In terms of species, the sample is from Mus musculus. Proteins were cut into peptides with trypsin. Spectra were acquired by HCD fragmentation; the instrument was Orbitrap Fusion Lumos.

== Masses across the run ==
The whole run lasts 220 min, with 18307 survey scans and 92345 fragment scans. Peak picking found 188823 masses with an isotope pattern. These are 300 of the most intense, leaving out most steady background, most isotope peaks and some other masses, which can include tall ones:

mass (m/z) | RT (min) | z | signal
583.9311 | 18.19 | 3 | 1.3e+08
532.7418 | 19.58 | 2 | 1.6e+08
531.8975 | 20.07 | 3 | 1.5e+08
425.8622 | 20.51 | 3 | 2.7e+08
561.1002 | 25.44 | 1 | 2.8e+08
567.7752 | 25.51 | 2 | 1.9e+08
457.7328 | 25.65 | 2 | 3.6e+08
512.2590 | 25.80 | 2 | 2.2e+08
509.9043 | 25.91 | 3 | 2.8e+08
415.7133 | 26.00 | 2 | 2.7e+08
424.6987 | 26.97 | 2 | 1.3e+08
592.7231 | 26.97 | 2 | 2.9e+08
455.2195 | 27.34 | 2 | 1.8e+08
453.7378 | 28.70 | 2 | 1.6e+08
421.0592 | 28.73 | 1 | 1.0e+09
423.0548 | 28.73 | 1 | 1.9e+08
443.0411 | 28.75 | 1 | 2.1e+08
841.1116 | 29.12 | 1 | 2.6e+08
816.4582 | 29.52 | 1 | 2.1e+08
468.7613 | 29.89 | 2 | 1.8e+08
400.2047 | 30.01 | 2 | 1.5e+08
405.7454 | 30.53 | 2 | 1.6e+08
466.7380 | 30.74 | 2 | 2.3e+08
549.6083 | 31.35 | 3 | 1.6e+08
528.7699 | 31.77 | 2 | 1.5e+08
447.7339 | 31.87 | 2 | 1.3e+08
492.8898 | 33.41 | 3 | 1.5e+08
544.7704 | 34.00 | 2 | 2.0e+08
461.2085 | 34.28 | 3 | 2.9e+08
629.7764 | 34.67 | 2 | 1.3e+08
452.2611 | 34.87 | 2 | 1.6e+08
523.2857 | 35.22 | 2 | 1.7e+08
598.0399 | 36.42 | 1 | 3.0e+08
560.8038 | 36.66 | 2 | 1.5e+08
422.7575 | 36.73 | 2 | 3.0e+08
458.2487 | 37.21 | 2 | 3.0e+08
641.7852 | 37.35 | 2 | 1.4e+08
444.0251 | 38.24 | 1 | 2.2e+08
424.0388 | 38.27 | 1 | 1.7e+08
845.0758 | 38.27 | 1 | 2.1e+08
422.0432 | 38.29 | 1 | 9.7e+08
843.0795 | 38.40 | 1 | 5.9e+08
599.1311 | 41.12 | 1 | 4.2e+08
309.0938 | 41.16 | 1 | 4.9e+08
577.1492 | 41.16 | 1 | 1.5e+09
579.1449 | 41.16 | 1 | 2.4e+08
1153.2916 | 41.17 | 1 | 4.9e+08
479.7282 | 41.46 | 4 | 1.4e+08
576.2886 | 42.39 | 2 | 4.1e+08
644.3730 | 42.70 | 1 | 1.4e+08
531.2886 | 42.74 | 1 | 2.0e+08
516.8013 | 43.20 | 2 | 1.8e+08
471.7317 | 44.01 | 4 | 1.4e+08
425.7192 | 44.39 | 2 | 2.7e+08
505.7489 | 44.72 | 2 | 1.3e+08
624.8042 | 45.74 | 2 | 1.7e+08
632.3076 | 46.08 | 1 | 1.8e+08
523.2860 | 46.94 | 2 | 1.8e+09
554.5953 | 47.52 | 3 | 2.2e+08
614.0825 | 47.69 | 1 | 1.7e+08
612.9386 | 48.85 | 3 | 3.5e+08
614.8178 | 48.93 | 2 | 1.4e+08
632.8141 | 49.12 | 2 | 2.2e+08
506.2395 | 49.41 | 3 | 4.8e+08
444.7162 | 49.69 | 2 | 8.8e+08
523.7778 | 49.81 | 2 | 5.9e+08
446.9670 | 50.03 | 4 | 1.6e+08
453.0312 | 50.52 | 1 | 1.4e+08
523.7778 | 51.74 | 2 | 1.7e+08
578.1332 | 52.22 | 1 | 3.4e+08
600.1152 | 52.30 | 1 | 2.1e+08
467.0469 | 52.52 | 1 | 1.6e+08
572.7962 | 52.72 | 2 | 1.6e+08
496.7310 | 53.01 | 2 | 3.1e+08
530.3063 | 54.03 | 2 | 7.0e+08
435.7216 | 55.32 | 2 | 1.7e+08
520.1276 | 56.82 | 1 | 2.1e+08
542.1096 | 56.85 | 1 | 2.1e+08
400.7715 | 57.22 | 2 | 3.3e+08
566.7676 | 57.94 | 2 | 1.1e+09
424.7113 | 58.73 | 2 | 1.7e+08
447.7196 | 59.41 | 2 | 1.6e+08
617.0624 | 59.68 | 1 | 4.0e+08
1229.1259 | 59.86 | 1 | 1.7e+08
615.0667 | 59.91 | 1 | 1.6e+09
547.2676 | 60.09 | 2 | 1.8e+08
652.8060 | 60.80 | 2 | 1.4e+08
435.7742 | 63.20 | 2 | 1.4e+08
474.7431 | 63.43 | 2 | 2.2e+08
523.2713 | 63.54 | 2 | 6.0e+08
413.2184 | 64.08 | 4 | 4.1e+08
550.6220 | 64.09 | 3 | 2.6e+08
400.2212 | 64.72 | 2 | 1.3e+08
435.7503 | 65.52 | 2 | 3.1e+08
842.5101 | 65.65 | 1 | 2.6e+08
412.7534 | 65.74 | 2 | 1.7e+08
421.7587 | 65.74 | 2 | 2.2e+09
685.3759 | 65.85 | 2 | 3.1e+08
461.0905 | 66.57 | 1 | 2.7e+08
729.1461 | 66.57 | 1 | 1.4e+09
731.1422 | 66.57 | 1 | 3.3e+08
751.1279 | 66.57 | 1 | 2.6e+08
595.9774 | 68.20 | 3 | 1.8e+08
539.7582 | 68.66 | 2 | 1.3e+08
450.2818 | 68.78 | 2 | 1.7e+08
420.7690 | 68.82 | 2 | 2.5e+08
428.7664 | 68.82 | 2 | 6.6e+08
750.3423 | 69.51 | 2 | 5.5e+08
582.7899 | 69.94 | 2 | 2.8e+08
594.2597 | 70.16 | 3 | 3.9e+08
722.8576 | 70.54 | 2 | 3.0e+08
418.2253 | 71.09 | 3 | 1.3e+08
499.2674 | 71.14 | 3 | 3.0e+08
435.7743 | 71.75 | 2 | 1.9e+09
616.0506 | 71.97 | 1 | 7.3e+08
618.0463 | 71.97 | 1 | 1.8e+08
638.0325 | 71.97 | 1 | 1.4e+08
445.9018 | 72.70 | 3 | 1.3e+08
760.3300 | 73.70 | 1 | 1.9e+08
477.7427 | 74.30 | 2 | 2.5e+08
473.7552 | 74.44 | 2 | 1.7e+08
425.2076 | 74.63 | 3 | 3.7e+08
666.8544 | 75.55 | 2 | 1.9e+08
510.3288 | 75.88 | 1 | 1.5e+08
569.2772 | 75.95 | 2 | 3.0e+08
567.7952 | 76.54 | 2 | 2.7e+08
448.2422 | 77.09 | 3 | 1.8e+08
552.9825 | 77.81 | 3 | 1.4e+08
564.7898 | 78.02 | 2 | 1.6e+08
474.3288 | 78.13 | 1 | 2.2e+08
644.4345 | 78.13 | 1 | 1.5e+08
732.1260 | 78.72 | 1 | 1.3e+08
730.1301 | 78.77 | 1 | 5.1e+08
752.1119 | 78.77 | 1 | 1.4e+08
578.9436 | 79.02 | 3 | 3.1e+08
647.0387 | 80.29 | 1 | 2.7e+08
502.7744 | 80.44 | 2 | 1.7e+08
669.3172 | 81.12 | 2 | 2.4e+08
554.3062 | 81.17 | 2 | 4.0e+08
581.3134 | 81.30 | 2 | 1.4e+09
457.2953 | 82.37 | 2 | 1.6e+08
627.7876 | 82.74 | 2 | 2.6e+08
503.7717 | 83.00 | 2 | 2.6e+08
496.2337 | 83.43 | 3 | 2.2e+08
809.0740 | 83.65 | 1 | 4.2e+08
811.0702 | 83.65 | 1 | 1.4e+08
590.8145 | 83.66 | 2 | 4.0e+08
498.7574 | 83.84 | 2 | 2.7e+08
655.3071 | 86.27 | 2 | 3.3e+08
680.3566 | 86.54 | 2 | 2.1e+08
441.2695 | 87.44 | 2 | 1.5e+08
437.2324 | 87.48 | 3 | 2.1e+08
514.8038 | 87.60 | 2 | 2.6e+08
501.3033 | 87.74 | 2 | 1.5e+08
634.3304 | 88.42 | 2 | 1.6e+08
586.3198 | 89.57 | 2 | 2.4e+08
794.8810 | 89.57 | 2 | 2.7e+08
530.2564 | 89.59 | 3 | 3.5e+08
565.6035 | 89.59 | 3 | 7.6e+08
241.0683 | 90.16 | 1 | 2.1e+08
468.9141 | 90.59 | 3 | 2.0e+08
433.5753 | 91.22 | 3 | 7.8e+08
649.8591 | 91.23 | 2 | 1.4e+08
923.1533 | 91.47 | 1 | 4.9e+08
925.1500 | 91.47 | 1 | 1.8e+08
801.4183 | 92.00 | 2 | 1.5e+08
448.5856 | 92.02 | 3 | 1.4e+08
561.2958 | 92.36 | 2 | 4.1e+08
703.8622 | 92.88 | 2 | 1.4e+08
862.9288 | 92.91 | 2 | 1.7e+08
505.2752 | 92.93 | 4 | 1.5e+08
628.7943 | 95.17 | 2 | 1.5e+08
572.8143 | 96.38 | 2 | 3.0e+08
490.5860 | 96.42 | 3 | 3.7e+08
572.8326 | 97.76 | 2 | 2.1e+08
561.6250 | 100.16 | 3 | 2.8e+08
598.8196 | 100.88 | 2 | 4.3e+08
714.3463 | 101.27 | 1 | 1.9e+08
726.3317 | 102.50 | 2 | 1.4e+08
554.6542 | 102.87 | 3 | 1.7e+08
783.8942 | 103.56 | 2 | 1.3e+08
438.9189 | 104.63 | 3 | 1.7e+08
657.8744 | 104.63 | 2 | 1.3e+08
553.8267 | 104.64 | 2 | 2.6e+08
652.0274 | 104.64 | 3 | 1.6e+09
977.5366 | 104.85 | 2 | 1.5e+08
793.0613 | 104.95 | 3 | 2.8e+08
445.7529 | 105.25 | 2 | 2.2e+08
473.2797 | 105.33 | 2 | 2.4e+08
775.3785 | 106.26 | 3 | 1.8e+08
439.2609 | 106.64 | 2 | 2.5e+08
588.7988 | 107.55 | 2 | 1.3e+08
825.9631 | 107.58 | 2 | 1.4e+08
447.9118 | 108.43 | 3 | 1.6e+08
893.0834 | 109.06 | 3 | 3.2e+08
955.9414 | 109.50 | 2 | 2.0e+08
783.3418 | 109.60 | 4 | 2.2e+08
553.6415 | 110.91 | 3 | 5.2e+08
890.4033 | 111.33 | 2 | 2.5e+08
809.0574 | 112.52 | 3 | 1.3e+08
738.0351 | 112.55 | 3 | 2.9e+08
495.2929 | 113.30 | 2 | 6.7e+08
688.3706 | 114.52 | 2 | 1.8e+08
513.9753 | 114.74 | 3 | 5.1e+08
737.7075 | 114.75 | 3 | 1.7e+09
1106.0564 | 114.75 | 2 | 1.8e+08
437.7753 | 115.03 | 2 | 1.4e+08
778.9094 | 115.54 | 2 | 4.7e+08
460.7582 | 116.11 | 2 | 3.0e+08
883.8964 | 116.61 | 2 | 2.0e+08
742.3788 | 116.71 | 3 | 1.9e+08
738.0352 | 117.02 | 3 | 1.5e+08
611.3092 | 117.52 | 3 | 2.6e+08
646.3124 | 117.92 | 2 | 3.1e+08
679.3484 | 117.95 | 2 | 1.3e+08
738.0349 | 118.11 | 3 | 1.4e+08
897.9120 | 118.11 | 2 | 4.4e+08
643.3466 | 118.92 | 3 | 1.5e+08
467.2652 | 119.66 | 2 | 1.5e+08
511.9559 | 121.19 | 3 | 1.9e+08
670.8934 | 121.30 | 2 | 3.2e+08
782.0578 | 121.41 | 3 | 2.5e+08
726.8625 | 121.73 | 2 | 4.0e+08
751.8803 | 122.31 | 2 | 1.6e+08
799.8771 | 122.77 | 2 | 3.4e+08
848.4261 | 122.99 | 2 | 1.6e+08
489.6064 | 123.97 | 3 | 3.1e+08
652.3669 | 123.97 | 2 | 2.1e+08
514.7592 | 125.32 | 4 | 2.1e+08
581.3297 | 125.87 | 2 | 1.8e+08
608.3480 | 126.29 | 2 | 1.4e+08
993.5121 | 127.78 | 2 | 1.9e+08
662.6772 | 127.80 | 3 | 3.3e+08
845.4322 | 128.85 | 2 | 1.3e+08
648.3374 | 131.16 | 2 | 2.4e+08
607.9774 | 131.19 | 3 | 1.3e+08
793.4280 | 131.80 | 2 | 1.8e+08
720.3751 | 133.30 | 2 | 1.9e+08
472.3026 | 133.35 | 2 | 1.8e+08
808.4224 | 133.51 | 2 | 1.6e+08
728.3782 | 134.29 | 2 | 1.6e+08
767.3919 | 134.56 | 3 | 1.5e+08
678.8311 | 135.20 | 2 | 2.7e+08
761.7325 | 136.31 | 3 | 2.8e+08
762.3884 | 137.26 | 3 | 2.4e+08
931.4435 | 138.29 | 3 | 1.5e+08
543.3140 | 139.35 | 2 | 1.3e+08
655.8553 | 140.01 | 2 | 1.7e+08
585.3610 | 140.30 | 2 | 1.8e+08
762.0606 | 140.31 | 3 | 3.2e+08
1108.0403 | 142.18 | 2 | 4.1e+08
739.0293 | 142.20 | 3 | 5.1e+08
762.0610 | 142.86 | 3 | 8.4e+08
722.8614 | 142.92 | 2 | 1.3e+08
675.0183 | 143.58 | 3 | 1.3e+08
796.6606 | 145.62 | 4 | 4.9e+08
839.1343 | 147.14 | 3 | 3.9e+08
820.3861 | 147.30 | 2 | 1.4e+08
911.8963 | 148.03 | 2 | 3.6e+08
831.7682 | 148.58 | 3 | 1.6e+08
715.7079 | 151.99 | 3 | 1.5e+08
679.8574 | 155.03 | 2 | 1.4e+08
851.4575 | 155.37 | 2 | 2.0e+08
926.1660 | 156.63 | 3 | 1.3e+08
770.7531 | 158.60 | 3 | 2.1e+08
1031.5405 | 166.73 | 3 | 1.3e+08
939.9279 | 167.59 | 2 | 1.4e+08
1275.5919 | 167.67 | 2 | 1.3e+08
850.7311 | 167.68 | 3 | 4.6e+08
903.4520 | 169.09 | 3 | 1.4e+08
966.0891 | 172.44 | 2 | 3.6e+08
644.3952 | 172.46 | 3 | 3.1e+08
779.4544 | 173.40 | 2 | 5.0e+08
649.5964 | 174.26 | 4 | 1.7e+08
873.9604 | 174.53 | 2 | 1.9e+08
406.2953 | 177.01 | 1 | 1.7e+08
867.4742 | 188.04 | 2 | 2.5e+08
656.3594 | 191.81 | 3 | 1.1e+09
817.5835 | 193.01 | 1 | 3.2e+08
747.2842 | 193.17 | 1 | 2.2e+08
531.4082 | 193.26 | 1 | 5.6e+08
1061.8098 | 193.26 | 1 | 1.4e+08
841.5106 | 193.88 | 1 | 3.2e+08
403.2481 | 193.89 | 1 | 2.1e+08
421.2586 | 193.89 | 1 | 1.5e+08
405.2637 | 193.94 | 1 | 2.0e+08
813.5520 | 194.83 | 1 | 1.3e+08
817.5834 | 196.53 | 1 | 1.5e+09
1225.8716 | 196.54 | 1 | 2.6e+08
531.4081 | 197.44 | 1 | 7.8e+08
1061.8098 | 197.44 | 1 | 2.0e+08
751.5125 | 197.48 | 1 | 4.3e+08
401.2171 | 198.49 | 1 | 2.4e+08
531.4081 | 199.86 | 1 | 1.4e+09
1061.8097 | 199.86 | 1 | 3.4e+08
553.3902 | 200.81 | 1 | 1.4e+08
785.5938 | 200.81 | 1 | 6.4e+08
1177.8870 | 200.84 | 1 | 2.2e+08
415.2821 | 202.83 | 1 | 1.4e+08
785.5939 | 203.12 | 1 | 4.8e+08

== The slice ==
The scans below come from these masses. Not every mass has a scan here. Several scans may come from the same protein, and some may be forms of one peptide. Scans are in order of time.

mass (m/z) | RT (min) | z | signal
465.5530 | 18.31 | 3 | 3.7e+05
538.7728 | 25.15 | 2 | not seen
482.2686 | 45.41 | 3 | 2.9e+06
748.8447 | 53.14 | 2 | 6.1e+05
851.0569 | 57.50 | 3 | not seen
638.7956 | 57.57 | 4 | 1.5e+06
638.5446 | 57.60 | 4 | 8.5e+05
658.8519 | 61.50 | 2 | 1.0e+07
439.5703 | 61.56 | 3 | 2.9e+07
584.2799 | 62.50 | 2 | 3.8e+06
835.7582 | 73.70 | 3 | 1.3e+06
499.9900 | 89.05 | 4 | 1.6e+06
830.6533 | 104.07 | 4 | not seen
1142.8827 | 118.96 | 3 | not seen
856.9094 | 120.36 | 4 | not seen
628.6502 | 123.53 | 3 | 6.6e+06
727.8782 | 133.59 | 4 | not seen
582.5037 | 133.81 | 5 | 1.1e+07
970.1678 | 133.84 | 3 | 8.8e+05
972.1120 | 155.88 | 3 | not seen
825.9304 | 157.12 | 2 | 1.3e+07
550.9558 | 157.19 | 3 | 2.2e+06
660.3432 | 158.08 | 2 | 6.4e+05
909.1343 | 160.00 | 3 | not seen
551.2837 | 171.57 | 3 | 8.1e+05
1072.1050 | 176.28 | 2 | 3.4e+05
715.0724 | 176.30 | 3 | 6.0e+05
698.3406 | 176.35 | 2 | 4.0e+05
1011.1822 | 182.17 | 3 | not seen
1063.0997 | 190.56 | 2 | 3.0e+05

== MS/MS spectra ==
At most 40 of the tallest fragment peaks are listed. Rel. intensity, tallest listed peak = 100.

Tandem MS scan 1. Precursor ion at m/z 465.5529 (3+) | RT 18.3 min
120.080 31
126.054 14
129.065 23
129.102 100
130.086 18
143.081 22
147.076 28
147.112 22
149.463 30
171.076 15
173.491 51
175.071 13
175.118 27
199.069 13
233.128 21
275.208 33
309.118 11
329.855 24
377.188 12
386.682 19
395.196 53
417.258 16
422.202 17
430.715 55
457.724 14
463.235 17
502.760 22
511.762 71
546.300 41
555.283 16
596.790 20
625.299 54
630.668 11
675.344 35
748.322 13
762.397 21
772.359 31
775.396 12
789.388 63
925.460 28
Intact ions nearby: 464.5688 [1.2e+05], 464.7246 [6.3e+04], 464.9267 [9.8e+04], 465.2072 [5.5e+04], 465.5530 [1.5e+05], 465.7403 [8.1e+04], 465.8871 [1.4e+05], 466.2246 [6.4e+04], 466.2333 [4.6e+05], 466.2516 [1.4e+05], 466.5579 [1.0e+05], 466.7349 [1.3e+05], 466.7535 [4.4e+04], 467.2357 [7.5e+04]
Call: [Gln->pyro-Glu]-QSSSPYEDKDKK
Posterior probability: 99%
Source protein: Serine/arginine repetitive matrix protein 2 (Srrm2, Q8BTI8)
Peaks accounted for: 147.112 is y(1) | 275.208 is y(2) | 762.397 is y(6) | 925.460 is y(7) | 463.235 is y(7)²⁺ | 511.762 is y(8)²⁺ | 555.283 is y(9)²⁺ | 199.069 is b(2) | 129.102 is y(1)-H2O | 130.086 is y(1)-NH3 | 502.760 is y(8)-H2O²⁺ | 171.076 is a(2)

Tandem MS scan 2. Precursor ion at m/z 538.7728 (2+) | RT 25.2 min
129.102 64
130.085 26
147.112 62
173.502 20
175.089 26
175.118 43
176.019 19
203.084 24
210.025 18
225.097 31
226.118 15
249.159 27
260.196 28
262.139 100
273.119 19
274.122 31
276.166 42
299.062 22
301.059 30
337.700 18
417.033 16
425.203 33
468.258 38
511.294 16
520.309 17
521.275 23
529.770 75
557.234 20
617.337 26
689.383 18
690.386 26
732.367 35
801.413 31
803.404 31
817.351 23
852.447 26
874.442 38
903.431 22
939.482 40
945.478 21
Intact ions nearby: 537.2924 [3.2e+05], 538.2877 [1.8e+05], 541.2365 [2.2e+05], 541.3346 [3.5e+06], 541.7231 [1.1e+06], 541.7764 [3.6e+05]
Call: HSGSTSPYLK
Posterior probability: 99%
Source protein: Serine/arginine repetitive matrix protein 2 (Srrm2, Q8BTI8)
Peaks accounted for: 147.112 is y(1) | 260.196 is y(2) | 520.309 is y(4) | 852.447 is y(8) | 939.482 is y(9) | 225.097 is b(2) | 557.234 is b(6) | 817.351 is b(8) | 129.102 is y(1)-H2O | 130.085 is y(1)-NH3 | 690.386 is y(6)-H2O | 529.770 is precursor-H2O²⁺
Likely interfering peptide: MAAADSVQQR, charge 2, m/z 538.76; its peaks: 175.118 is y(1) | 203.084 is b(2) | 274.122 is b(3) | 617.337 is y(5) | 732.367 is y(6) | 803.404 is y(7) | 874.442 is y(8) | 945.478 is y(9)

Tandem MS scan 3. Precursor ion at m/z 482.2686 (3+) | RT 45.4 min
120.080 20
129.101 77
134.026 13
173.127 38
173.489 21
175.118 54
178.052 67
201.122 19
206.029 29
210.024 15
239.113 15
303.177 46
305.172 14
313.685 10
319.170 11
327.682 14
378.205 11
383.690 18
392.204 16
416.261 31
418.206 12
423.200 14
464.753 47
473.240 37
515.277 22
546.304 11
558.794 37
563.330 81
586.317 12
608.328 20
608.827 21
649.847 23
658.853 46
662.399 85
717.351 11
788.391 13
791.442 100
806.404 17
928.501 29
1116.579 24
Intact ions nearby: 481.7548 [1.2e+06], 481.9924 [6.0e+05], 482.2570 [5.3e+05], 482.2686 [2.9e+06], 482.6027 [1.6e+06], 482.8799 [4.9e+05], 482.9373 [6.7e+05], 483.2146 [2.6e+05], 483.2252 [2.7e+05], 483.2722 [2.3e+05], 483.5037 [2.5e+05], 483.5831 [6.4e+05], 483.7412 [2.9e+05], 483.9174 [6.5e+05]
Call: KTVSTHEVFLQR
Posterior probability: 99%
Source protein: Sorting nexin-5 (Snx5, Q9D8U8)
Peaks accounted for: 175.118 is y(1) | 303.177 is y(2) | 416.261 is y(3) | 563.330 is y(4) | 662.399 is y(5) | 791.442 is y(6) | 928.501 is y(7) | 464.753 is y(7)²⁺ | 1116.579 is y(9) | 558.794 is y(9)²⁺ | 608.328 is y(10)²⁺ | 658.853 is y(11)²⁺ | 327.682 is b(6)²⁺ | 392.204 is b(7)²⁺ | 515.277 is b(9)²⁺ | 546.304 is y(4)-NH3 | 649.847 is y(11)-H2O²⁺ | 319.170 is b(6)-NH3²⁺ | 383.690 is b(7)-NH3²⁺ | 173.127 is int(TV-CO) | 201.122 is int(TV) | 239.113 is int(TH) | 120.080 is immonium F | 608.827 is y(10)²⁺ M+1
Likely interfering peptide: RNLMAMAR, charge 2, m/z 481.76; its peaks: 586.317 is b(5) | 717.351 is b(6) | 788.391 is b(7) | 806.404 is y(7)

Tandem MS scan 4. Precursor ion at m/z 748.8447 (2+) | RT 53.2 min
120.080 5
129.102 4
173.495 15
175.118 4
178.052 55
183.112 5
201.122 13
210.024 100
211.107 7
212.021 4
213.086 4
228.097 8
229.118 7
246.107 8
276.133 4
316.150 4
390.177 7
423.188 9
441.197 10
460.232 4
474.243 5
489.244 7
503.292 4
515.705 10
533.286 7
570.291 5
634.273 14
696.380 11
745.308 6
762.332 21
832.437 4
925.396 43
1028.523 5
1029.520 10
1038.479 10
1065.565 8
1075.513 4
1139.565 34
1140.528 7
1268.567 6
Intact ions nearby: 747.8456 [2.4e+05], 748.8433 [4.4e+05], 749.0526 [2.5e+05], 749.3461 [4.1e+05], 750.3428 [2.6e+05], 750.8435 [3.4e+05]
Call: EVETLYQC[Carbamidomethyl]QGNR
Posterior probability: 99%
Source protein: MAP kinase-interacting serine/threonine-protein kinase 1 (Mknk1, O08605)
Peaks accounted for: 175.118 is y(1) | 474.243 is y(4) | 634.273 is y(5) | 762.332 is y(6) | 925.396 is y(7) | 1038.479 is y(8) | 1268.567 is y(10) | 229.118 is b(2) | 745.308 is y(6)-NH3 | 211.107 is b(2)-H2O | 441.197 is b(4)-H2O | 201.122 is a(2)

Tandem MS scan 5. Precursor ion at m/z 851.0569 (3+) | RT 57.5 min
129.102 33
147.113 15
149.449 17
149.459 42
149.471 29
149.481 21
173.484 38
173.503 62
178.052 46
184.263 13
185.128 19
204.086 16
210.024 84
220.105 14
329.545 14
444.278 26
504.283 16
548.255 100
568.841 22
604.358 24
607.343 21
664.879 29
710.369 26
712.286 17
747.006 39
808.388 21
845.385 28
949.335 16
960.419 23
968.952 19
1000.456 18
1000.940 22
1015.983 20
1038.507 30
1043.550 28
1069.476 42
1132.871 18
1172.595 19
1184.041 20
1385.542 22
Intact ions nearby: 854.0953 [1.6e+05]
Call: LAETHQQEC[Carbamidomethyl]C[Carbamidomethyl]QKFEQLSESAK
Posterior probability: 90%
Source protein: Sorting nexin-5 (Snx5, Q9D8U8)
Peaks accounted for: 147.113 is y(1) | 1038.507 is y(9) | 1000.456 is y(16)²⁺ | 1184.041 is y(19)²⁺ | 185.128 is b(2) | 808.388 is b(7) | 1385.542 is b(11) | 129.102 is y(1)-H2O | 845.385 is precursor-NH3³⁺

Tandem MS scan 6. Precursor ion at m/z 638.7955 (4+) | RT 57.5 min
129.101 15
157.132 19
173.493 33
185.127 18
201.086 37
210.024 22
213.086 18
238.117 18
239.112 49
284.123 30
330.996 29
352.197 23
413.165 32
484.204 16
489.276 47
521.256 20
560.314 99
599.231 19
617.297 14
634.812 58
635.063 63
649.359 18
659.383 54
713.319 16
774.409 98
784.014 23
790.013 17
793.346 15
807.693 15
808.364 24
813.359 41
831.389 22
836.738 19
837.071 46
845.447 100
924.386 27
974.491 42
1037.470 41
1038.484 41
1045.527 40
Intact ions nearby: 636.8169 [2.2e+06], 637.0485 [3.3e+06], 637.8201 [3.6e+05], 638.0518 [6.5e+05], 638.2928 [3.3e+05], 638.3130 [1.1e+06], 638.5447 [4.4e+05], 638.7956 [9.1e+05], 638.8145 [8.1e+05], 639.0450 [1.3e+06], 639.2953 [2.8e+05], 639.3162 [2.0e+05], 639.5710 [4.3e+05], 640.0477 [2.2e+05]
Call: no peptide assigned

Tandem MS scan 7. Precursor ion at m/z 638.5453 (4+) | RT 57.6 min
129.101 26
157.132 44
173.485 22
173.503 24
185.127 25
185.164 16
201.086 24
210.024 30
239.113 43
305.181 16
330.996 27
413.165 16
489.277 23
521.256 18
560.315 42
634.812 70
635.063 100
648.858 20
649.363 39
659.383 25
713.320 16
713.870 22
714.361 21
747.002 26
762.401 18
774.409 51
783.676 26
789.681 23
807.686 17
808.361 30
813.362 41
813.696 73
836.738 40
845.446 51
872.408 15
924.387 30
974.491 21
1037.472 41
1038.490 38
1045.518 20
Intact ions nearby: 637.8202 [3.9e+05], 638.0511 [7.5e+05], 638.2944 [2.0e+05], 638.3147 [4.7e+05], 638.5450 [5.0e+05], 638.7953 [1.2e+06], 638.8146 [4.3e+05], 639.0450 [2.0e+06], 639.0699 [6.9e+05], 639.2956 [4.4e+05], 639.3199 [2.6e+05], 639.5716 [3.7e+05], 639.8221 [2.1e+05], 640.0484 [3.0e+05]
Call: LAETHQQEC[Carbamidomethyl]C[Carbamidomethyl]QKFEQLSESAK
Posterior probability: 90%
Source protein: Sorting nexin-5 (Snx5, Q9D8U8)
Peaks accounted for: 305.181 is y(3) | 521.256 is y(5) | 762.401 is y(7) | 1038.490 is y(9) | 789.681 is y(19)³⁺ | 813.362 is y(20)³⁺ | 185.127 is b(2) | 129.101 is y(1)-H2O | 157.132 is a(2) | 813.696 is y(20)³⁺ M+1
Likely interfering peptide: ETAEADVASLNR, charge 2, m/z 638.31; its peaks: 489.277 is y(4) | 560.315 is y(5) | 659.383 is y(6) | 774.409 is y(7) | 845.446 is y(8) | 974.491 is y(9) | 1045.518 is y(10)

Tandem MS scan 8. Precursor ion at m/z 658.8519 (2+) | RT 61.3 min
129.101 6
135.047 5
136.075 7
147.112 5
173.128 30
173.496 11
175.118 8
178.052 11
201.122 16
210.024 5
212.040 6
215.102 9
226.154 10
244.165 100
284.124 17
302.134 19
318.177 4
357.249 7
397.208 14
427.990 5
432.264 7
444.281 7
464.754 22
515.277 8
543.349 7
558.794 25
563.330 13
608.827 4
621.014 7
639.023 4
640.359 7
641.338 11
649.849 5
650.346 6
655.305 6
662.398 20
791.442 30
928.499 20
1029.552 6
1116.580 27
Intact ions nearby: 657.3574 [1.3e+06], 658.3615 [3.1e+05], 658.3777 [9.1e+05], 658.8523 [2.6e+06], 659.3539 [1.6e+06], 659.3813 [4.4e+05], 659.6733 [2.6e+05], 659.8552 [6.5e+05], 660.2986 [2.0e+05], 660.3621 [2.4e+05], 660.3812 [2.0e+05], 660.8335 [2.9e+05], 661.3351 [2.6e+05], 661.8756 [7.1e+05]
Against scan 3, the neutral mass is about 128.09 Da lighter. The peaks in common include scan 3's y(1), y(4), y(5), y(6), y(7), y(7)²⁺, y(9) and y(9)²⁺.
Call: TVSTHEVFLQR
Posterior probability: 99%
Source protein: Sorting nexin-5 (Snx5, Q9D8U8)
Peaks accounted for: 175.118 is y(1) | 563.330 is y(4) | 662.398 is y(5) | 791.442 is y(6) | 928.499 is y(7) | 464.754 is y(7)²⁺ | 1029.552 is y(8) | 515.277 is y(8)²⁺ | 1116.580 is y(9) | 558.794 is y(9)²⁺ | 201.122 is b(2) | 655.305 is b(6) | 173.128 is a(2) | 649.849 is precursor-H2O²⁺ | 650.346 is precursor-H2O²⁺ M+1

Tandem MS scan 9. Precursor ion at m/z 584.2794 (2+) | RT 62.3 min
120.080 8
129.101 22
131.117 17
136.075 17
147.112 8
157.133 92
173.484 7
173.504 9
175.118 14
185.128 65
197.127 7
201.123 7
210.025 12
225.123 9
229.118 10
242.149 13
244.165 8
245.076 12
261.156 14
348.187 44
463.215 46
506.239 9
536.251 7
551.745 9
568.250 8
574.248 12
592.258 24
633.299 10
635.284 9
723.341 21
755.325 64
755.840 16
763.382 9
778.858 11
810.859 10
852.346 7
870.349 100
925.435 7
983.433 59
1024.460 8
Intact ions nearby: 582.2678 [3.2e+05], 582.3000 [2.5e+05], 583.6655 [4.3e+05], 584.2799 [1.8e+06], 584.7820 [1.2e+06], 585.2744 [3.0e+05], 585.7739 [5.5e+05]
Call: ALIDYEN[Deamidated]SNK
Posterior probability: 99%
Source protein: Sorting nexin-5 (Snx5, Q9D8U8)
Peaks accounted for: 147.112 is y(1) | 261.156 is y(2) | 348.187 is y(3) | 463.215 is y(4) | 592.258 is y(5) | 755.325 is y(6) | 870.349 is y(7) | 983.433 is y(8) | 185.128 is b(2) | 129.101 is y(1)-H2O | 574.248 is y(5)-H2O | 852.346 is y(7)-H2O | 157.133 is a(2) | 201.123 is int(ID-CO) | 229.118 is int(ID) | 245.076 is int(EN[Deamidated]) | 136.075 is immonium Y

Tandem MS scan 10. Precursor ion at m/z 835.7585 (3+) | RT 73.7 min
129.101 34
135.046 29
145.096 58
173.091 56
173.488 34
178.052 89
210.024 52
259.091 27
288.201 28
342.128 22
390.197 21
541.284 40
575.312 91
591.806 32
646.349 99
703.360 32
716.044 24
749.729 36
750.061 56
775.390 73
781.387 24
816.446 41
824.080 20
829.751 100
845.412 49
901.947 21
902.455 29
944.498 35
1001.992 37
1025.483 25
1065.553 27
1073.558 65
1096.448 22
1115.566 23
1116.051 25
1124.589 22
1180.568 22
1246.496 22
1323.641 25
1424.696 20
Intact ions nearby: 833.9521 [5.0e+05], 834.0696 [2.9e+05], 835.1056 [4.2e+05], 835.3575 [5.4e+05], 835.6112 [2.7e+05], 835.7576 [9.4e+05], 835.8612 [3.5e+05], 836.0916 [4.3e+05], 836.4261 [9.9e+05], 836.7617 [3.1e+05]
Call: EETPGQRPVVTETHQLAELNEK
Posterior probability: 90%
Source protein: Serine/arginine repetitive matrix protein 2 (Srrm2, Q8BTI8)
Peaks accounted for: 390.197 is y(3) | 703.360 is y(6) | 816.446 is y(7) | 944.498 is y(8) | 541.284 is y(9)²⁺ | 591.806 is y(10)²⁺ | 1073.558 is y(19)²⁺ | 716.044 is y(19)³⁺ | 749.729 is y(20)³⁺ | 259.091 is b(2) | 1323.641 is b(12) | 1424.696 is b(13) | 781.387 is b(14)²⁺ | 845.412 is b(15)²⁺ | 901.947 is b(16)²⁺ | 1001.992 is b(18)²⁺ | 1115.566 is b(20)²⁺ | 129.101 is y(1)-H2O | 342.128 is b(3)-H2O | 829.751 is precursor-H2O³⁺ | 750.061 is y(20)³⁺ M+1 | 902.455 is b(16)²⁺ M+1

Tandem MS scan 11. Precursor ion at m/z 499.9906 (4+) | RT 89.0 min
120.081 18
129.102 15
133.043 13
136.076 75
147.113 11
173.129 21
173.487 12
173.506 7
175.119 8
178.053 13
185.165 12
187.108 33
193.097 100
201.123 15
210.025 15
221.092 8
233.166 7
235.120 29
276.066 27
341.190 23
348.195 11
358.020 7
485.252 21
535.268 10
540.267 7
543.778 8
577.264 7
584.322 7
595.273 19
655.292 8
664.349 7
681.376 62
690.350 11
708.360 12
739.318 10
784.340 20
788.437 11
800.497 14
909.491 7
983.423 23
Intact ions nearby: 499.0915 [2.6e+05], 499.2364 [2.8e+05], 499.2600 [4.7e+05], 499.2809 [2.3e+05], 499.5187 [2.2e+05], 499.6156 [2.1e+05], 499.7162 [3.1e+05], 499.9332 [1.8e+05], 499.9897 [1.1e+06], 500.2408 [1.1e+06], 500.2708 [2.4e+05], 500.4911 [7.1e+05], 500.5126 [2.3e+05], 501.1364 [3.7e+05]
Call: GYPHLC[Carbamidomethyl]SIC[Carbamidomethyl]DLPVHSNK
Posterior probability: 90%
Source protein: Matrin-3 (Matr3, Q8K310)
Peaks accounted for: 147.113 is y(1) | 348.195 is y(3) | 485.252 is y(4) | 584.322 is y(5) | 681.376 is y(6) | 341.190 is y(6)²⁺ | 909.491 is y(8) | 535.268 is y(9)²⁺ | 221.092 is b(2) | 129.102 is y(1)-H2O | 664.349 is y(6)-NH3 | 193.097 is a(2) | 235.120 is int(PH) | 276.066 is int(C[Carbamidomethyl]D) | 595.273 is int(PHLC[Carbamidomethyl]S) | 708.360 is int(PHLC[Carbamidomethyl]SI) | 133.043 is immonium C(cam) | 136.076 is immonium Y

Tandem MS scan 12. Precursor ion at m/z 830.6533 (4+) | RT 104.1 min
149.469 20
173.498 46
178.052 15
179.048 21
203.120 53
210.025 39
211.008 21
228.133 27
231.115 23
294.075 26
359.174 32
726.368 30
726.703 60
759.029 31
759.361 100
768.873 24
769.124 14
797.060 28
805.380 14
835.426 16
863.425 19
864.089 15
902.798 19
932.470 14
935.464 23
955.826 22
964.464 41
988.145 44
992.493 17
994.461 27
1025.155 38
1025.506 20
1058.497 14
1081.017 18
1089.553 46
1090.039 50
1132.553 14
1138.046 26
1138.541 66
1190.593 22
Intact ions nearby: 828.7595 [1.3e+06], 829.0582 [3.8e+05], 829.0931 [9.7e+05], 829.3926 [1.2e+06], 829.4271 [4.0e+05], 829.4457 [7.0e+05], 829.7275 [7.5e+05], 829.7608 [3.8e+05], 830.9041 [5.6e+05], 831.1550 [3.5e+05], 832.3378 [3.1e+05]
Call: unknown

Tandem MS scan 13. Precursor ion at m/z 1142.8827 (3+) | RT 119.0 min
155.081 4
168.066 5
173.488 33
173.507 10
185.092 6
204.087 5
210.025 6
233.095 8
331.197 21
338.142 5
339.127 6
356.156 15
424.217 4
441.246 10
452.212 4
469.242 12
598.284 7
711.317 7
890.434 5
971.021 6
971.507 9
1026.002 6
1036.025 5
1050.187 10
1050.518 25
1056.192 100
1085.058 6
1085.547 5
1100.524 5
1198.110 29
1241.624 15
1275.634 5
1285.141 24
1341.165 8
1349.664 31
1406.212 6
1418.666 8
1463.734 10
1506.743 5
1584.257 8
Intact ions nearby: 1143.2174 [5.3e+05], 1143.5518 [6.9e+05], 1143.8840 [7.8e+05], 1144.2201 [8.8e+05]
Call: EMPGSNIESSPEVEERPAVLSALDQSQSQPSK
Posterior probability: 90%
Source protein: Serine/arginine repetitive matrix protein 2 (Srrm2, Q8BTI8)
Peaks accounted for: 331.197 is y(3) | 1275.634 is y(12) | 971.021 is y(18)²⁺ | 1085.058 is y(20)²⁺ | 1198.110 is y(22)²⁺ | 1241.624 is y(23)²⁺ | 1285.141 is y(24)²⁺ | 1349.664 is y(25)²⁺ | 1406.212 is y(26)²⁺ | 1506.743 is y(28)²⁺ | 1056.192 is y(30)³⁺ | 441.246 is y(4)-H2O | 1100.524 is y(10)-NH3 | 1341.165 is y(25)-NH3²⁺ | 711.317 is b(7)-H2O | 233.095 is a(2) | 356.156 is int(PGSN) | 469.242 is int(PGSNI) | 598.284 is int(PGSNIE)

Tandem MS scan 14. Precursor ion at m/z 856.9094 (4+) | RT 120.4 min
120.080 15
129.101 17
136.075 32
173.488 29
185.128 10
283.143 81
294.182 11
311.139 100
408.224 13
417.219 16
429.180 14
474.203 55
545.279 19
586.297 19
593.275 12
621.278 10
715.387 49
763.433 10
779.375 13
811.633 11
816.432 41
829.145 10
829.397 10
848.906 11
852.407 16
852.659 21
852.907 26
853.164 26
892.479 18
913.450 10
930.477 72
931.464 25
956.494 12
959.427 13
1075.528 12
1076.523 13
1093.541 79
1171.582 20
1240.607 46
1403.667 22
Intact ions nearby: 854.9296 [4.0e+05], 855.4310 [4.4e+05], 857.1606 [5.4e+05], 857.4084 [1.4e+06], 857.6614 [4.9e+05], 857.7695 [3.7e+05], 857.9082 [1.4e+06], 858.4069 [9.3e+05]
Call: LAETHQQEC[Carbamidomethyl]C[Carbamidomethyl]QKFEQLSESAKEELINFK
Posterior probability: 90%
Source protein: Sorting nexin-5 (Snx5, Q9D8U8)
Peaks accounted for: 294.182 is y(2) | 408.224 is y(3) | 763.433 is y(6) | 892.479 is y(7) | 956.494 is y(16)²⁺ | 185.128 is b(2) | 959.427 is b(15)²⁺ | 129.101 is y(1)-H2O | 852.407 is precursor-H2O⁴⁺ | 852.659 is precursor-NH3⁴⁺ | 120.080 is immonium F | 852.907 is precursor-NH3⁴⁺ M+1 | 853.164 is precursor-NH3⁴⁺ M+2

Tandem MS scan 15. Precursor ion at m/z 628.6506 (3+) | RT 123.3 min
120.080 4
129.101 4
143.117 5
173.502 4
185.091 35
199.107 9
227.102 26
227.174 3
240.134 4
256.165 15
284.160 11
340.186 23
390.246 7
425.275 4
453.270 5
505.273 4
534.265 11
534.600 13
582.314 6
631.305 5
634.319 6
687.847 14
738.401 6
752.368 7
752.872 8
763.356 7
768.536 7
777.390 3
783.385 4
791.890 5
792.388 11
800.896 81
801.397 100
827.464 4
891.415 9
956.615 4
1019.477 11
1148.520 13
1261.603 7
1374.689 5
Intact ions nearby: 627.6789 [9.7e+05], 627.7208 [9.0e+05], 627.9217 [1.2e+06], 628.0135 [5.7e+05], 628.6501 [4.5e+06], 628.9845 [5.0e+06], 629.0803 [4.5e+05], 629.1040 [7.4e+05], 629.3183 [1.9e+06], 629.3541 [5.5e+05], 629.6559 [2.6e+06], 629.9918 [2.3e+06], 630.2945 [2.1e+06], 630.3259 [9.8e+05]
Call: [Acetyl]-AAVPELLEQQEEDRSK
Posterior probability: 99%
Source protein: Sorting nexin-5 (Snx5, Q9D8U8)
Peaks accounted for: 390.246 is y(3) | 505.273 is y(4) | 634.319 is y(5) | 763.356 is y(6) | 891.415 is y(7) | 1019.477 is y(8) | 1148.520 is y(9) | 1261.603 is y(10) | 631.305 is y(10)²⁺ | 1374.689 is y(11) | 687.847 is y(11)²⁺ | 752.368 is y(12)²⁺ | 800.896 is y(13)²⁺ | 534.265 is y(13)³⁺ | 185.091 is b(2) | 284.160 is b(3) | 129.101 is y(1)-H2O | 791.890 is y(13)-H2O²⁺ | 792.388 is y(13)-NH3²⁺ | 256.165 is a(3) | 199.107 is int(PE-CO) | 227.102 is int(PE) | 227.174 is int(LL) | 340.186 is int(PEL) | 453.270 is int(PELL) | 582.314 is int(PELLE) | 534.600 is y(13)³⁺ M+1 | 752.872 is y(12)²⁺ M+1 | 801.397 is y(13)²⁺ M+1

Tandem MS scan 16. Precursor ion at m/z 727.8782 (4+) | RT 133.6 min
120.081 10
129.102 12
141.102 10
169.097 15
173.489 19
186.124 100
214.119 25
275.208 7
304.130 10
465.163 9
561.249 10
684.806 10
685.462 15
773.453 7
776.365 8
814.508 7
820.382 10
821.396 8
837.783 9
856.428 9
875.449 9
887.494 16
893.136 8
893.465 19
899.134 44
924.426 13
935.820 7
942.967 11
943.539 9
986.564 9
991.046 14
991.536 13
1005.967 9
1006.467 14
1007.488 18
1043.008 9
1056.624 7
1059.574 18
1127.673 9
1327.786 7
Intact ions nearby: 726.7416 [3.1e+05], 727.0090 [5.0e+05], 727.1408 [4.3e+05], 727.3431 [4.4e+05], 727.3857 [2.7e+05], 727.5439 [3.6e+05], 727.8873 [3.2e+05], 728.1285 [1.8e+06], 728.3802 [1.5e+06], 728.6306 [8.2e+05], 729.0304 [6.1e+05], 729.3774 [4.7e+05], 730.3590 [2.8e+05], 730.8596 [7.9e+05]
Call: NVADDYIHTAAC[Carbamidomethyl]LHSLALEEPTVIKK
Posterior probability: 90%
Source protein: Sorting nexin-5 (Snx5, Q9D8U8)
Peaks accounted for: 275.208 is y(2) | 685.462 is y(6) | 814.508 is y(7) | 943.539 is y(8) | 1056.624 is y(9) | 1127.673 is y(10) | 1327.786 is y(12) | 991.046 is y(18)²⁺ | 1059.574 is y(19)²⁺ | 875.449 is y(23)³⁺ | 899.134 is y(24)³⁺ | 214.119 is b(2) | 129.102 is y(1)-H2O | 186.124 is a(2) | 465.163 is int(ADDY)

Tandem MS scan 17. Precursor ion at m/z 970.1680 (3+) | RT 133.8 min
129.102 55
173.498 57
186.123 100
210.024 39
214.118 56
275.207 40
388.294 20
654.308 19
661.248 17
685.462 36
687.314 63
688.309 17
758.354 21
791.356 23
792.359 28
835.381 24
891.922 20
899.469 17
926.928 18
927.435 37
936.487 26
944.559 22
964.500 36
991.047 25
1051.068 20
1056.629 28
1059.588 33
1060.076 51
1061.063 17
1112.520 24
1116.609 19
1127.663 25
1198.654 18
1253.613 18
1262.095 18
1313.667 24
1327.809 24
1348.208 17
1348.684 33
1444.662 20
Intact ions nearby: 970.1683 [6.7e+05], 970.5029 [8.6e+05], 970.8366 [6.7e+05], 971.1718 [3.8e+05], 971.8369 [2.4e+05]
The same neutral mass as scan 16, at another charge and at about the same time. Recurring here: scan 16's b(2), y(2), y(6), y(9), y(10), y(12), y(18)²⁺ and y(19)²⁺.
Call: NVADDYIHTAAC[Carbamidomethyl]LHSLALEEPTVIKK
Posterior probability: 90%
Source protein: Sorting nexin-5 (Snx5, Q9D8U8)
Peaks accounted for: 275.207 is y(2) | 388.294 is y(3) | 685.462 is y(6) | 1056.629 is y(9) | 1127.663 is y(10) | 1327.809 is y(12) | 991.047 is y(18)²⁺ | 1059.588 is y(19)²⁺ | 1348.208 is y(24)²⁺ | 214.118 is b(2) | 791.356 is b(7) | 1444.662 is b(13) | 926.928 is b(17)²⁺ | 1112.520 is b(20)²⁺ | 129.102 is y(1)-H2O | 1051.068 is y(19)-NH3²⁺ | 661.248 is b(6)-NH3 | 186.123 is a(2) | 964.500 is precursor-NH3³⁺ | 927.435 is b(17)²⁺ M+1

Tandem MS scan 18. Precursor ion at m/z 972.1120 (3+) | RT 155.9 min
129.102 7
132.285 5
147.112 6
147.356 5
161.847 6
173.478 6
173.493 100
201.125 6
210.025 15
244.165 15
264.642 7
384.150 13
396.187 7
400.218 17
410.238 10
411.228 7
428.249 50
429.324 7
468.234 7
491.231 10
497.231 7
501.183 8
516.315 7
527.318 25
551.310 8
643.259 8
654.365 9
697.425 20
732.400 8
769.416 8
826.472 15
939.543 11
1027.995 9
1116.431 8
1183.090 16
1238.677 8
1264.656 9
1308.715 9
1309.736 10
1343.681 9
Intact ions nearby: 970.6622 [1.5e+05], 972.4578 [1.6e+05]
Call: ADQSISEEPGWEEEEEELEGIVPSPK selected as M+1
Posterior probability: 90%
Source protein: BSD domain-containing protein 1 (Bsdc1, Q80Y55)
Peaks accounted for: 147.112 is y(1) | 244.165 is y(2) | 428.249 is y(4) | 527.318 is y(5) | 697.425 is y(7) | 826.472 is y(8) | 939.543 is y(9) | 129.102 is y(1)-H2O | 410.238 is y(4)-H2O | 411.228 is y(4)-NH3 | 384.150 is b(4)-H2O | 497.231 is b(5)-H2O

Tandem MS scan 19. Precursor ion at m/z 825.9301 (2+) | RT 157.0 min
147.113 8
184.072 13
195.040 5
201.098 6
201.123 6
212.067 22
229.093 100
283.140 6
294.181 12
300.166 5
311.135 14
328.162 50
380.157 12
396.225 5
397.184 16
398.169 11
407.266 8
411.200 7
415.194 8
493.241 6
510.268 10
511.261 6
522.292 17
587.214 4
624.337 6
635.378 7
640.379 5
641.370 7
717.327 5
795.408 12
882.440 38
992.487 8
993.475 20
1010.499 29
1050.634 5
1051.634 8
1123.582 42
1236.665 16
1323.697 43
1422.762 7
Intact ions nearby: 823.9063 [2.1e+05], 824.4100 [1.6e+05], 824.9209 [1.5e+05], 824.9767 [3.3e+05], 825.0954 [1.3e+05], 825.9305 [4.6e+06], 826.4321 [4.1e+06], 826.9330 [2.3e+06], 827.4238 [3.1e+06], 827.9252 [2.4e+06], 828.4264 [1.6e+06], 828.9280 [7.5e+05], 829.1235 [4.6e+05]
Call: NNVSLLQSC[Carbamidomethyl]IDLFK
Posterior probability: 99%
Source protein: Sorting nexin-5 (Snx5, Q9D8U8)
Peaks accounted for: 147.113 is y(1) | 294.181 is y(2) | 407.266 is y(3) | 522.292 is y(4) | 635.378 is y(5) | 795.408 is y(6) | 882.440 is y(7) | 1010.499 is y(8) | 1123.582 is y(9) | 1236.665 is y(10) | 1323.697 is y(11) | 1422.762 is y(12) | 229.093 is b(2) | 328.162 is b(3) | 415.194 is b(4) | 992.487 is y(8)-H2O | 993.475 is y(8)-NH3 | 212.067 is b(2)-NH3 | 311.135 is b(3)-NH3 | 397.184 is b(4)-H2O | 398.169 is b(4)-NH3 | 510.268 is b(5)-H2O | 624.337 is b(6)-NH3 | 201.098 is a(2) | 300.166 is a(3) | 201.123 is int(SL)

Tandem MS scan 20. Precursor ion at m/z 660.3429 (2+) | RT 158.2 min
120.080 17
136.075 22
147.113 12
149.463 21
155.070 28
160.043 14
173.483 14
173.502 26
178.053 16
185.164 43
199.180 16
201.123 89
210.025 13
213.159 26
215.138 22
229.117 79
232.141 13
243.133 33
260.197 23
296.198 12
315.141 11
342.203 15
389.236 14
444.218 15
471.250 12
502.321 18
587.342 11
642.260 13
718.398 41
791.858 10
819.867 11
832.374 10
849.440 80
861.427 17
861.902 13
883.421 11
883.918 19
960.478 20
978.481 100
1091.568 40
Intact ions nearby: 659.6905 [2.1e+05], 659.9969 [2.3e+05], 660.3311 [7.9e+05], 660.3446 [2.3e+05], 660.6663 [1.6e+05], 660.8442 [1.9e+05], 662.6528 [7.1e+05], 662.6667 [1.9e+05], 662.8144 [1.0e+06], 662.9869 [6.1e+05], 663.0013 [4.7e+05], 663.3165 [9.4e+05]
Call: N[Deamidated]LIEMSELEIK
Posterior probability: 95%
Source protein: Sorting nexin-5 (Snx5, Q9D8U8)
Peaks accounted for: 147.113 is y(1) | 260.197 is y(2) | 389.236 is y(3) | 502.321 is y(4) | 718.398 is y(6) | 849.440 is y(7) | 978.481 is y(8) | 1091.568 is y(9) | 229.117 is b(2) | 342.203 is b(3) | 471.250 is b(4) | 960.478 is y(8)-H2O | 201.123 is a(2) | 215.138 is int(IE-CO) | 243.133 is int(IE)

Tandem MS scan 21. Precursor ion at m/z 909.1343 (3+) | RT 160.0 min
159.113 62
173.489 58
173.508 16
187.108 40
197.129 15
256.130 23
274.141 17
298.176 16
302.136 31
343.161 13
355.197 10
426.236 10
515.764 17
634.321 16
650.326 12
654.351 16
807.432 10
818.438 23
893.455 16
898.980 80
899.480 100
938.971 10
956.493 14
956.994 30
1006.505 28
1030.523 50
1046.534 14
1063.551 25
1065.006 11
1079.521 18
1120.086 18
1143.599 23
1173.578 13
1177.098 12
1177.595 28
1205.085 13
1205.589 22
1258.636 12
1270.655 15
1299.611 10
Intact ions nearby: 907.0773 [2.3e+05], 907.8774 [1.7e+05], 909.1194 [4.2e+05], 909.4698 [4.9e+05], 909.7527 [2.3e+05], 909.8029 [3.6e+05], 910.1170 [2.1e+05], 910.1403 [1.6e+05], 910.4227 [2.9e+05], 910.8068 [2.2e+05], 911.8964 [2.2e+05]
Call: SVSVDLNVDPSLQIDIPDALSERDK
Posterior probability: 90%
Source protein: Sorting nexin-5 (Snx5, Q9D8U8)
Peaks accounted for: 634.321 is y(5) | 818.438 is y(7) | 1030.523 is y(9) | 515.764 is y(9)²⁺ | 1143.599 is y(10) | 1258.636 is y(11) | 898.980 is y(16)²⁺ | 956.493 is y(17)²⁺ | 1177.098 is y(21)²⁺ | 187.108 is b(2) | 274.141 is b(3) | 256.130 is b(3)-H2O | 355.197 is b(4)-H2O | 159.113 is a(2) | 298.176 is int(PSL) | 302.136 is int(SVD) | 343.161 is int(DLN) | 426.236 is int(PSLQ) | 654.351 is int(PSLQID) | 899.480 is y(16)²⁺ M+1 | 956.994 is y(17)²⁺ M+1 | 1177.595 is y(21)²⁺ M+1

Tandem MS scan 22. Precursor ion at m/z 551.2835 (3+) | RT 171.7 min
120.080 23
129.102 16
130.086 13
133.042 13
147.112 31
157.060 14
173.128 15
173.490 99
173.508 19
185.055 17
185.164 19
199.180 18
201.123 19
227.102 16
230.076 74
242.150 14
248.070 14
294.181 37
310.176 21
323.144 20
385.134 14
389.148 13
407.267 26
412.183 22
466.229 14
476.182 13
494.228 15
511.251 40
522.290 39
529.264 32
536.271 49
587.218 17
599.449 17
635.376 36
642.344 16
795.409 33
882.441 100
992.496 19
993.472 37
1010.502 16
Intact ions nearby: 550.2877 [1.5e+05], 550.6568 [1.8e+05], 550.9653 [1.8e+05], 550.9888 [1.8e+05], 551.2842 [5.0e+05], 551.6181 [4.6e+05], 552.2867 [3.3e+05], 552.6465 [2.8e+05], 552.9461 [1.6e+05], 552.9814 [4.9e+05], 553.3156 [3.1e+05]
Against scan 19, this peptide measures about 0.98 Da heavier. The peaks in common include that scan's y(1), y(2), y(3), y(4), y(5), y(6), y(7) and y(8). Shifted by that mass: that scan's b(2) to 230.076.
Call: N[Deamidated]NVSLLQSC[Carbamidomethyl]IDLFK
Posterior probability: 55%
Runners-up: NN[Deamidated]VSLLQSC[Carbamidomethyl]IDLFK 45%
Localization is not certain.
Source protein: Sorting nexin-5 (Snx5, Q9D8U8)
Peaks accounted for, taking the likeliest candidate: 147.112 is y(1) | 294.181 is y(2) | 407.267 is y(3) | 522.290 is y(4) | 635.376 is y(5) | 795.409 is y(6) | 882.441 is y(7) | 1010.502 is y(8) | 230.076 is b(2) | 529.264 is b(5) | 642.344 is b(6) | 129.102 is y(1)-H2O | 130.086 is y(1)-NH3 | 992.496 is y(8)-H2O | 993.472 is y(8)-NH3 | 511.251 is b(5)-H2O | 173.128 is int(SL-CO) | 201.123 is int(SL) | 242.150 is int(LQ) | 248.070 is int(SC[Carbamidomethyl]) | 389.148 is int(C[Carbamidomethyl]ID) | 476.182 is int(SC[Carbamidomethyl]ID) | 120.080 is immonium F | 133.042 is immonium C(cam)

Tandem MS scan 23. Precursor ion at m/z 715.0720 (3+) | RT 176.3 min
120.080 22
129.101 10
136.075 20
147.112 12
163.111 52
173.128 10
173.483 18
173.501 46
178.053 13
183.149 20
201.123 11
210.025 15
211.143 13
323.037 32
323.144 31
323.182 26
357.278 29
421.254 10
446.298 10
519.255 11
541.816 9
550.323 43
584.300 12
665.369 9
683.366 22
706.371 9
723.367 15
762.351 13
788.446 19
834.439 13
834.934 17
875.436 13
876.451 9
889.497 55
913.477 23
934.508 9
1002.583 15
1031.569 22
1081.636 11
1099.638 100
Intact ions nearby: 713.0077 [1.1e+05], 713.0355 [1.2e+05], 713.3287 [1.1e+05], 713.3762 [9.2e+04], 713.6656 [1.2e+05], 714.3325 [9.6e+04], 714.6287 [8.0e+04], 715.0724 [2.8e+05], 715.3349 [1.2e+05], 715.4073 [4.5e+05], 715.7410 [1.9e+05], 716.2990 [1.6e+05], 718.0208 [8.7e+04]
Call: LN[Deamidated]GQGLVFTLPLTDQVSVIK
Posterior probability: 85%
Runners-up: another sequence or form 15%
Source protein: Splicing factor 3A subunit 1 (Sf3a1, Q8K4Z5)
Peaks accounted for: 147.112 is y(1) | 446.298 is y(4) | 788.446 is y(7) | 889.497 is y(8) | 1002.583 is y(9) | 1099.638 is y(10) | 550.323 is y(10)²⁺ | 584.300 is b(6) | 683.366 is b(7) | 129.101 is y(1)-H2O | 1081.636 is y(10)-H2O | 541.816 is y(10)-NH3²⁺ | 665.369 is b(7)-H2O | 913.477 is b(9)-H2O | 201.123 is a(2) | 183.149 is int(LP-CO) | 211.143 is int(LP) | 120.080 is immonium F

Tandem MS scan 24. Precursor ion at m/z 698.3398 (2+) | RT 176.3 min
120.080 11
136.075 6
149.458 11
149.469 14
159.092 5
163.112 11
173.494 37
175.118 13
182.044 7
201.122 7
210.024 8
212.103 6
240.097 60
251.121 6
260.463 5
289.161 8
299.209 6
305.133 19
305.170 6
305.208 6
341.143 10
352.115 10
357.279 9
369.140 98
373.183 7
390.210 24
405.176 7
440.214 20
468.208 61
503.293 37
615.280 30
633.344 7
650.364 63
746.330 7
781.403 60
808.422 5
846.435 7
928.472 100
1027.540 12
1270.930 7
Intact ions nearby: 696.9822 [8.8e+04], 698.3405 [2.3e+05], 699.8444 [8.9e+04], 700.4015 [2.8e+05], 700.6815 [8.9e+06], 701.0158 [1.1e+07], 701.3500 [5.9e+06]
Call: [Gln->pyro-Glu]-QQEVFMFLTNR
Posterior probability: 99%
Source protein: Procollagen-lysine,2-oxoglutarate 5-dioxygenase 1 (Plod1, Q9R0E2)
Peaks accounted for: 175.118 is y(1) | 289.161 is y(2) | 390.210 is y(3) | 503.293 is y(4) | 650.364 is y(5) | 781.403 is y(6) | 928.472 is y(7) | 1027.540 is y(8) | 240.097 is b(2) | 369.140 is b(3) | 468.208 is b(4) | 615.280 is b(5) | 373.183 is y(3)-NH3 | 352.115 is b(3)-NH3 | 212.103 is a(2) | 341.143 is a(3) | 440.214 is a(4) | 120.080 is immonium F

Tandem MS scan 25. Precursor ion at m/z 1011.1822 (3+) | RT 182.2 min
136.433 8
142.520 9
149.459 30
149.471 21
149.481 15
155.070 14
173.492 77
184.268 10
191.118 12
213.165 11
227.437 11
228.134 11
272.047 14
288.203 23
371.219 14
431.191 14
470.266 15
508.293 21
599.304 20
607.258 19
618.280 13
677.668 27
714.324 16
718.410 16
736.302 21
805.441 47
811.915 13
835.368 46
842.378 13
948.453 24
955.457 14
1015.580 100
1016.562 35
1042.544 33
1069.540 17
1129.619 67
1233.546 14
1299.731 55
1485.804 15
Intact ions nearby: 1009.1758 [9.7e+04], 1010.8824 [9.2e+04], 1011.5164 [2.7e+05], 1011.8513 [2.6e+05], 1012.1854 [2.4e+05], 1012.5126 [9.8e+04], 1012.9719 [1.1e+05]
Call: AFADAMEVIPSTLAEN[Deamidated]AGLNPISTVTELR
Posterior probability: 40%
Runners-up: another sequence or form 60%
Source protein: T-complex protein 1 subunit delta (Cct4, P80315), if the peptide is right
Peaks accounted for: 288.203 is y(2) | 718.410 is y(6) | 805.441 is y(7) | 1015.580 is y(9) | 508.293 is y(9)²⁺ | 1129.619 is y(10) | 1299.731 is y(12) | 1485.804 is y(14) | 1042.544 is y(20)²⁺ | 607.258 is b(6) | 736.302 is b(7) | 835.368 is b(8) | 948.453 is b(9) | 191.118 is a(2) | 228.134 is int(LN) | 599.304 is int(PSTLAE)

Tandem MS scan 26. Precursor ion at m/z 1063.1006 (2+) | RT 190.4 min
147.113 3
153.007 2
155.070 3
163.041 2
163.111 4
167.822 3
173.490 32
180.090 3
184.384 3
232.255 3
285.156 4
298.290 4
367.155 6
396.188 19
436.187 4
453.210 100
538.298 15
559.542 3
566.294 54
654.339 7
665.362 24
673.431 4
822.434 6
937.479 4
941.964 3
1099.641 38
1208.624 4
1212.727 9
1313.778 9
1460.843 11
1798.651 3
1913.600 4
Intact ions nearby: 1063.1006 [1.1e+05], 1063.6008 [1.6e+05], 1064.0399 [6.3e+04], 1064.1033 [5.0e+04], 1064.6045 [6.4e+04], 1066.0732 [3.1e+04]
Against scan 23, this peptide measures about 18.01 Da lighter. The peaks in common include scan 23's y(1) and y(10). Shifted by that mass: scan 23's b(6) to 566.294, b(7) to 665.362.
Call: LNGQ[Ammonia-loss]GLVFTLPLTDQVSVIK
Posterior probability: 65%
Runners-up: LN[Ammonia-loss]GQGLVFTLPLTDQVSVIK 5%; another sequence or form 30%
Localization is not certain.
Source protein: Splicing factor 3A subunit 1 (Sf3a1, Q8K4Z5), if the peptide is right
Peaks accounted for, taking the likeliest candidate: 147.113 is y(1) | 673.431 is y(6) | 1099.641 is y(10) | 1212.727 is y(11) | 1313.778 is y(12) | 1460.843 is y(13) | 285.156 is b(3) | 396.188 is b(4) | 453.210 is b(5) | 566.294 is b(6) | 665.362 is b(7) | 436.187 is b(5)-NH3 | 538.298 is a(6)

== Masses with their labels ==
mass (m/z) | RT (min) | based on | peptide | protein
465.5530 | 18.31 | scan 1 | [Gln->pyro-Glu]-QSSSPYEDKDKK | Srrm2
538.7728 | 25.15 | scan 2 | HSGSTSPYLK | Srrm2
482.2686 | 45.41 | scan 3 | KTVSTHEVFLQR | Snx5
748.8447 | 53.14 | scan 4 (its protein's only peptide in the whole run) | EVETLYQC[Carbamidomethyl]QGNR | Mknk1 (rests on one peptide)
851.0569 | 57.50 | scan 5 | LAETHQQEC[Carbamidomethyl]C[Carbamidomethyl]QKFEQLSESAK | Snx5
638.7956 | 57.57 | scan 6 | unknown | -
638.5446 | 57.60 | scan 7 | LAETHQQEC[Carbamidomethyl]C[Carbamidomethyl]QKFEQLSESAK | Snx5
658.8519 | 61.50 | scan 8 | TVSTHEVFLQR | Snx5
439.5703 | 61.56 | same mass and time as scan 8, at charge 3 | TVSTHEVFLQR | Snx5
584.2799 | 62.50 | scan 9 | ALIDYEN[Deamidated]SNK | Snx5
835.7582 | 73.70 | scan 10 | EETPGQRPVVTETHQLAELNEK | Srrm2
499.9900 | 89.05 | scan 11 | GYPHLC[Carbamidomethyl]SIC[Carbamidomethyl]DLPVHSNK | Matr3
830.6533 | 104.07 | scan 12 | unknown | -
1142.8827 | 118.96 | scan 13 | EMPGSNIESSPEVEERPAVLSALDQSQSQPSK | Srrm2
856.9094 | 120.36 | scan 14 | LAETHQQEC[Carbamidomethyl]C[Carbamidomethyl]QKFEQLSESAKEELINFK | Snx5
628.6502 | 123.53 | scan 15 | [Acetyl]-AAVPELLEQQEEDRSK | Snx5
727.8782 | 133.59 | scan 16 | NVADDYIHTAAC[Carbamidomethyl]LHSLALEEPTVIKK | Snx5
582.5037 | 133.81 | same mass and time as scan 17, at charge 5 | NVADDYIHTAAC[Carbamidomethyl]LHSLALEEPTVIKK | Snx5
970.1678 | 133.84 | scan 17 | NVADDYIHTAAC[Carbamidomethyl]LHSLALEEPTVIKK | Snx5
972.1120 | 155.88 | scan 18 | ADQSISEEPGWEEEEEELEGIVPSPK selected as M+1 | Bsdc1
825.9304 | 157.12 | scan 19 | NNVSLLQSC[Carbamidomethyl]IDLFK | Snx5
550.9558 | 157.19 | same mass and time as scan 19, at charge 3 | NNVSLLQSC[Carbamidomethyl]IDLFK | Snx5
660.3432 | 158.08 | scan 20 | N[Deamidated]LIEMSELEIK | Snx5
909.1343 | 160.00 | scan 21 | SVSVDLNVDPSLQIDIPDALSERDK | Snx5
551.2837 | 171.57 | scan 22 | N[Deamidated]NVSLLQSC[Carbamidomethyl]IDLFK (site uncertain) | Snx5
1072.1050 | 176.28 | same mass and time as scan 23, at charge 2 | LN[Deamidated]GQGLVFTLPLTDQVSVIK | Sf3a1
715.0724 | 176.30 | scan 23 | LN[Deamidated]GQGLVFTLPLTDQVSVIK | Sf3a1
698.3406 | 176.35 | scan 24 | [Gln->pyro-Glu]-QQEVFMFLTNR | Plod1
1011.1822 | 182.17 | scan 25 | AFADAMEVIPSTLAEN[Deamidated]AGLNPISTVTELR (only a guess) | Cct4, if the peptide is right
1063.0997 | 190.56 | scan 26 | LNGQ[Ammonia-loss]GLVFTLPLTDQVSVIK (uncertain) | Sf3a1, if the peptide is right

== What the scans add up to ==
- Scans 1, 2, 10 and 13: 4 peptides of Serine/arginine repetitive matrix protein 2 (Srrm2, Q8BTI8). These scans cover residues 109-130, 330-341, 959-968 and 1221-1252 of its 2703 residues.
- Scans 3, 5, 7, 8, 9, 14, 15, 16, 17, 19, 20, 21 and 22: 10 peptides of Sorting nexin-5 (Snx5, Q9D8U8). These scans cover residues 2-17, 20-44, 138-149, 239-264, 315-324, 338-365, 375-385 and 389-402 of its 404 residues.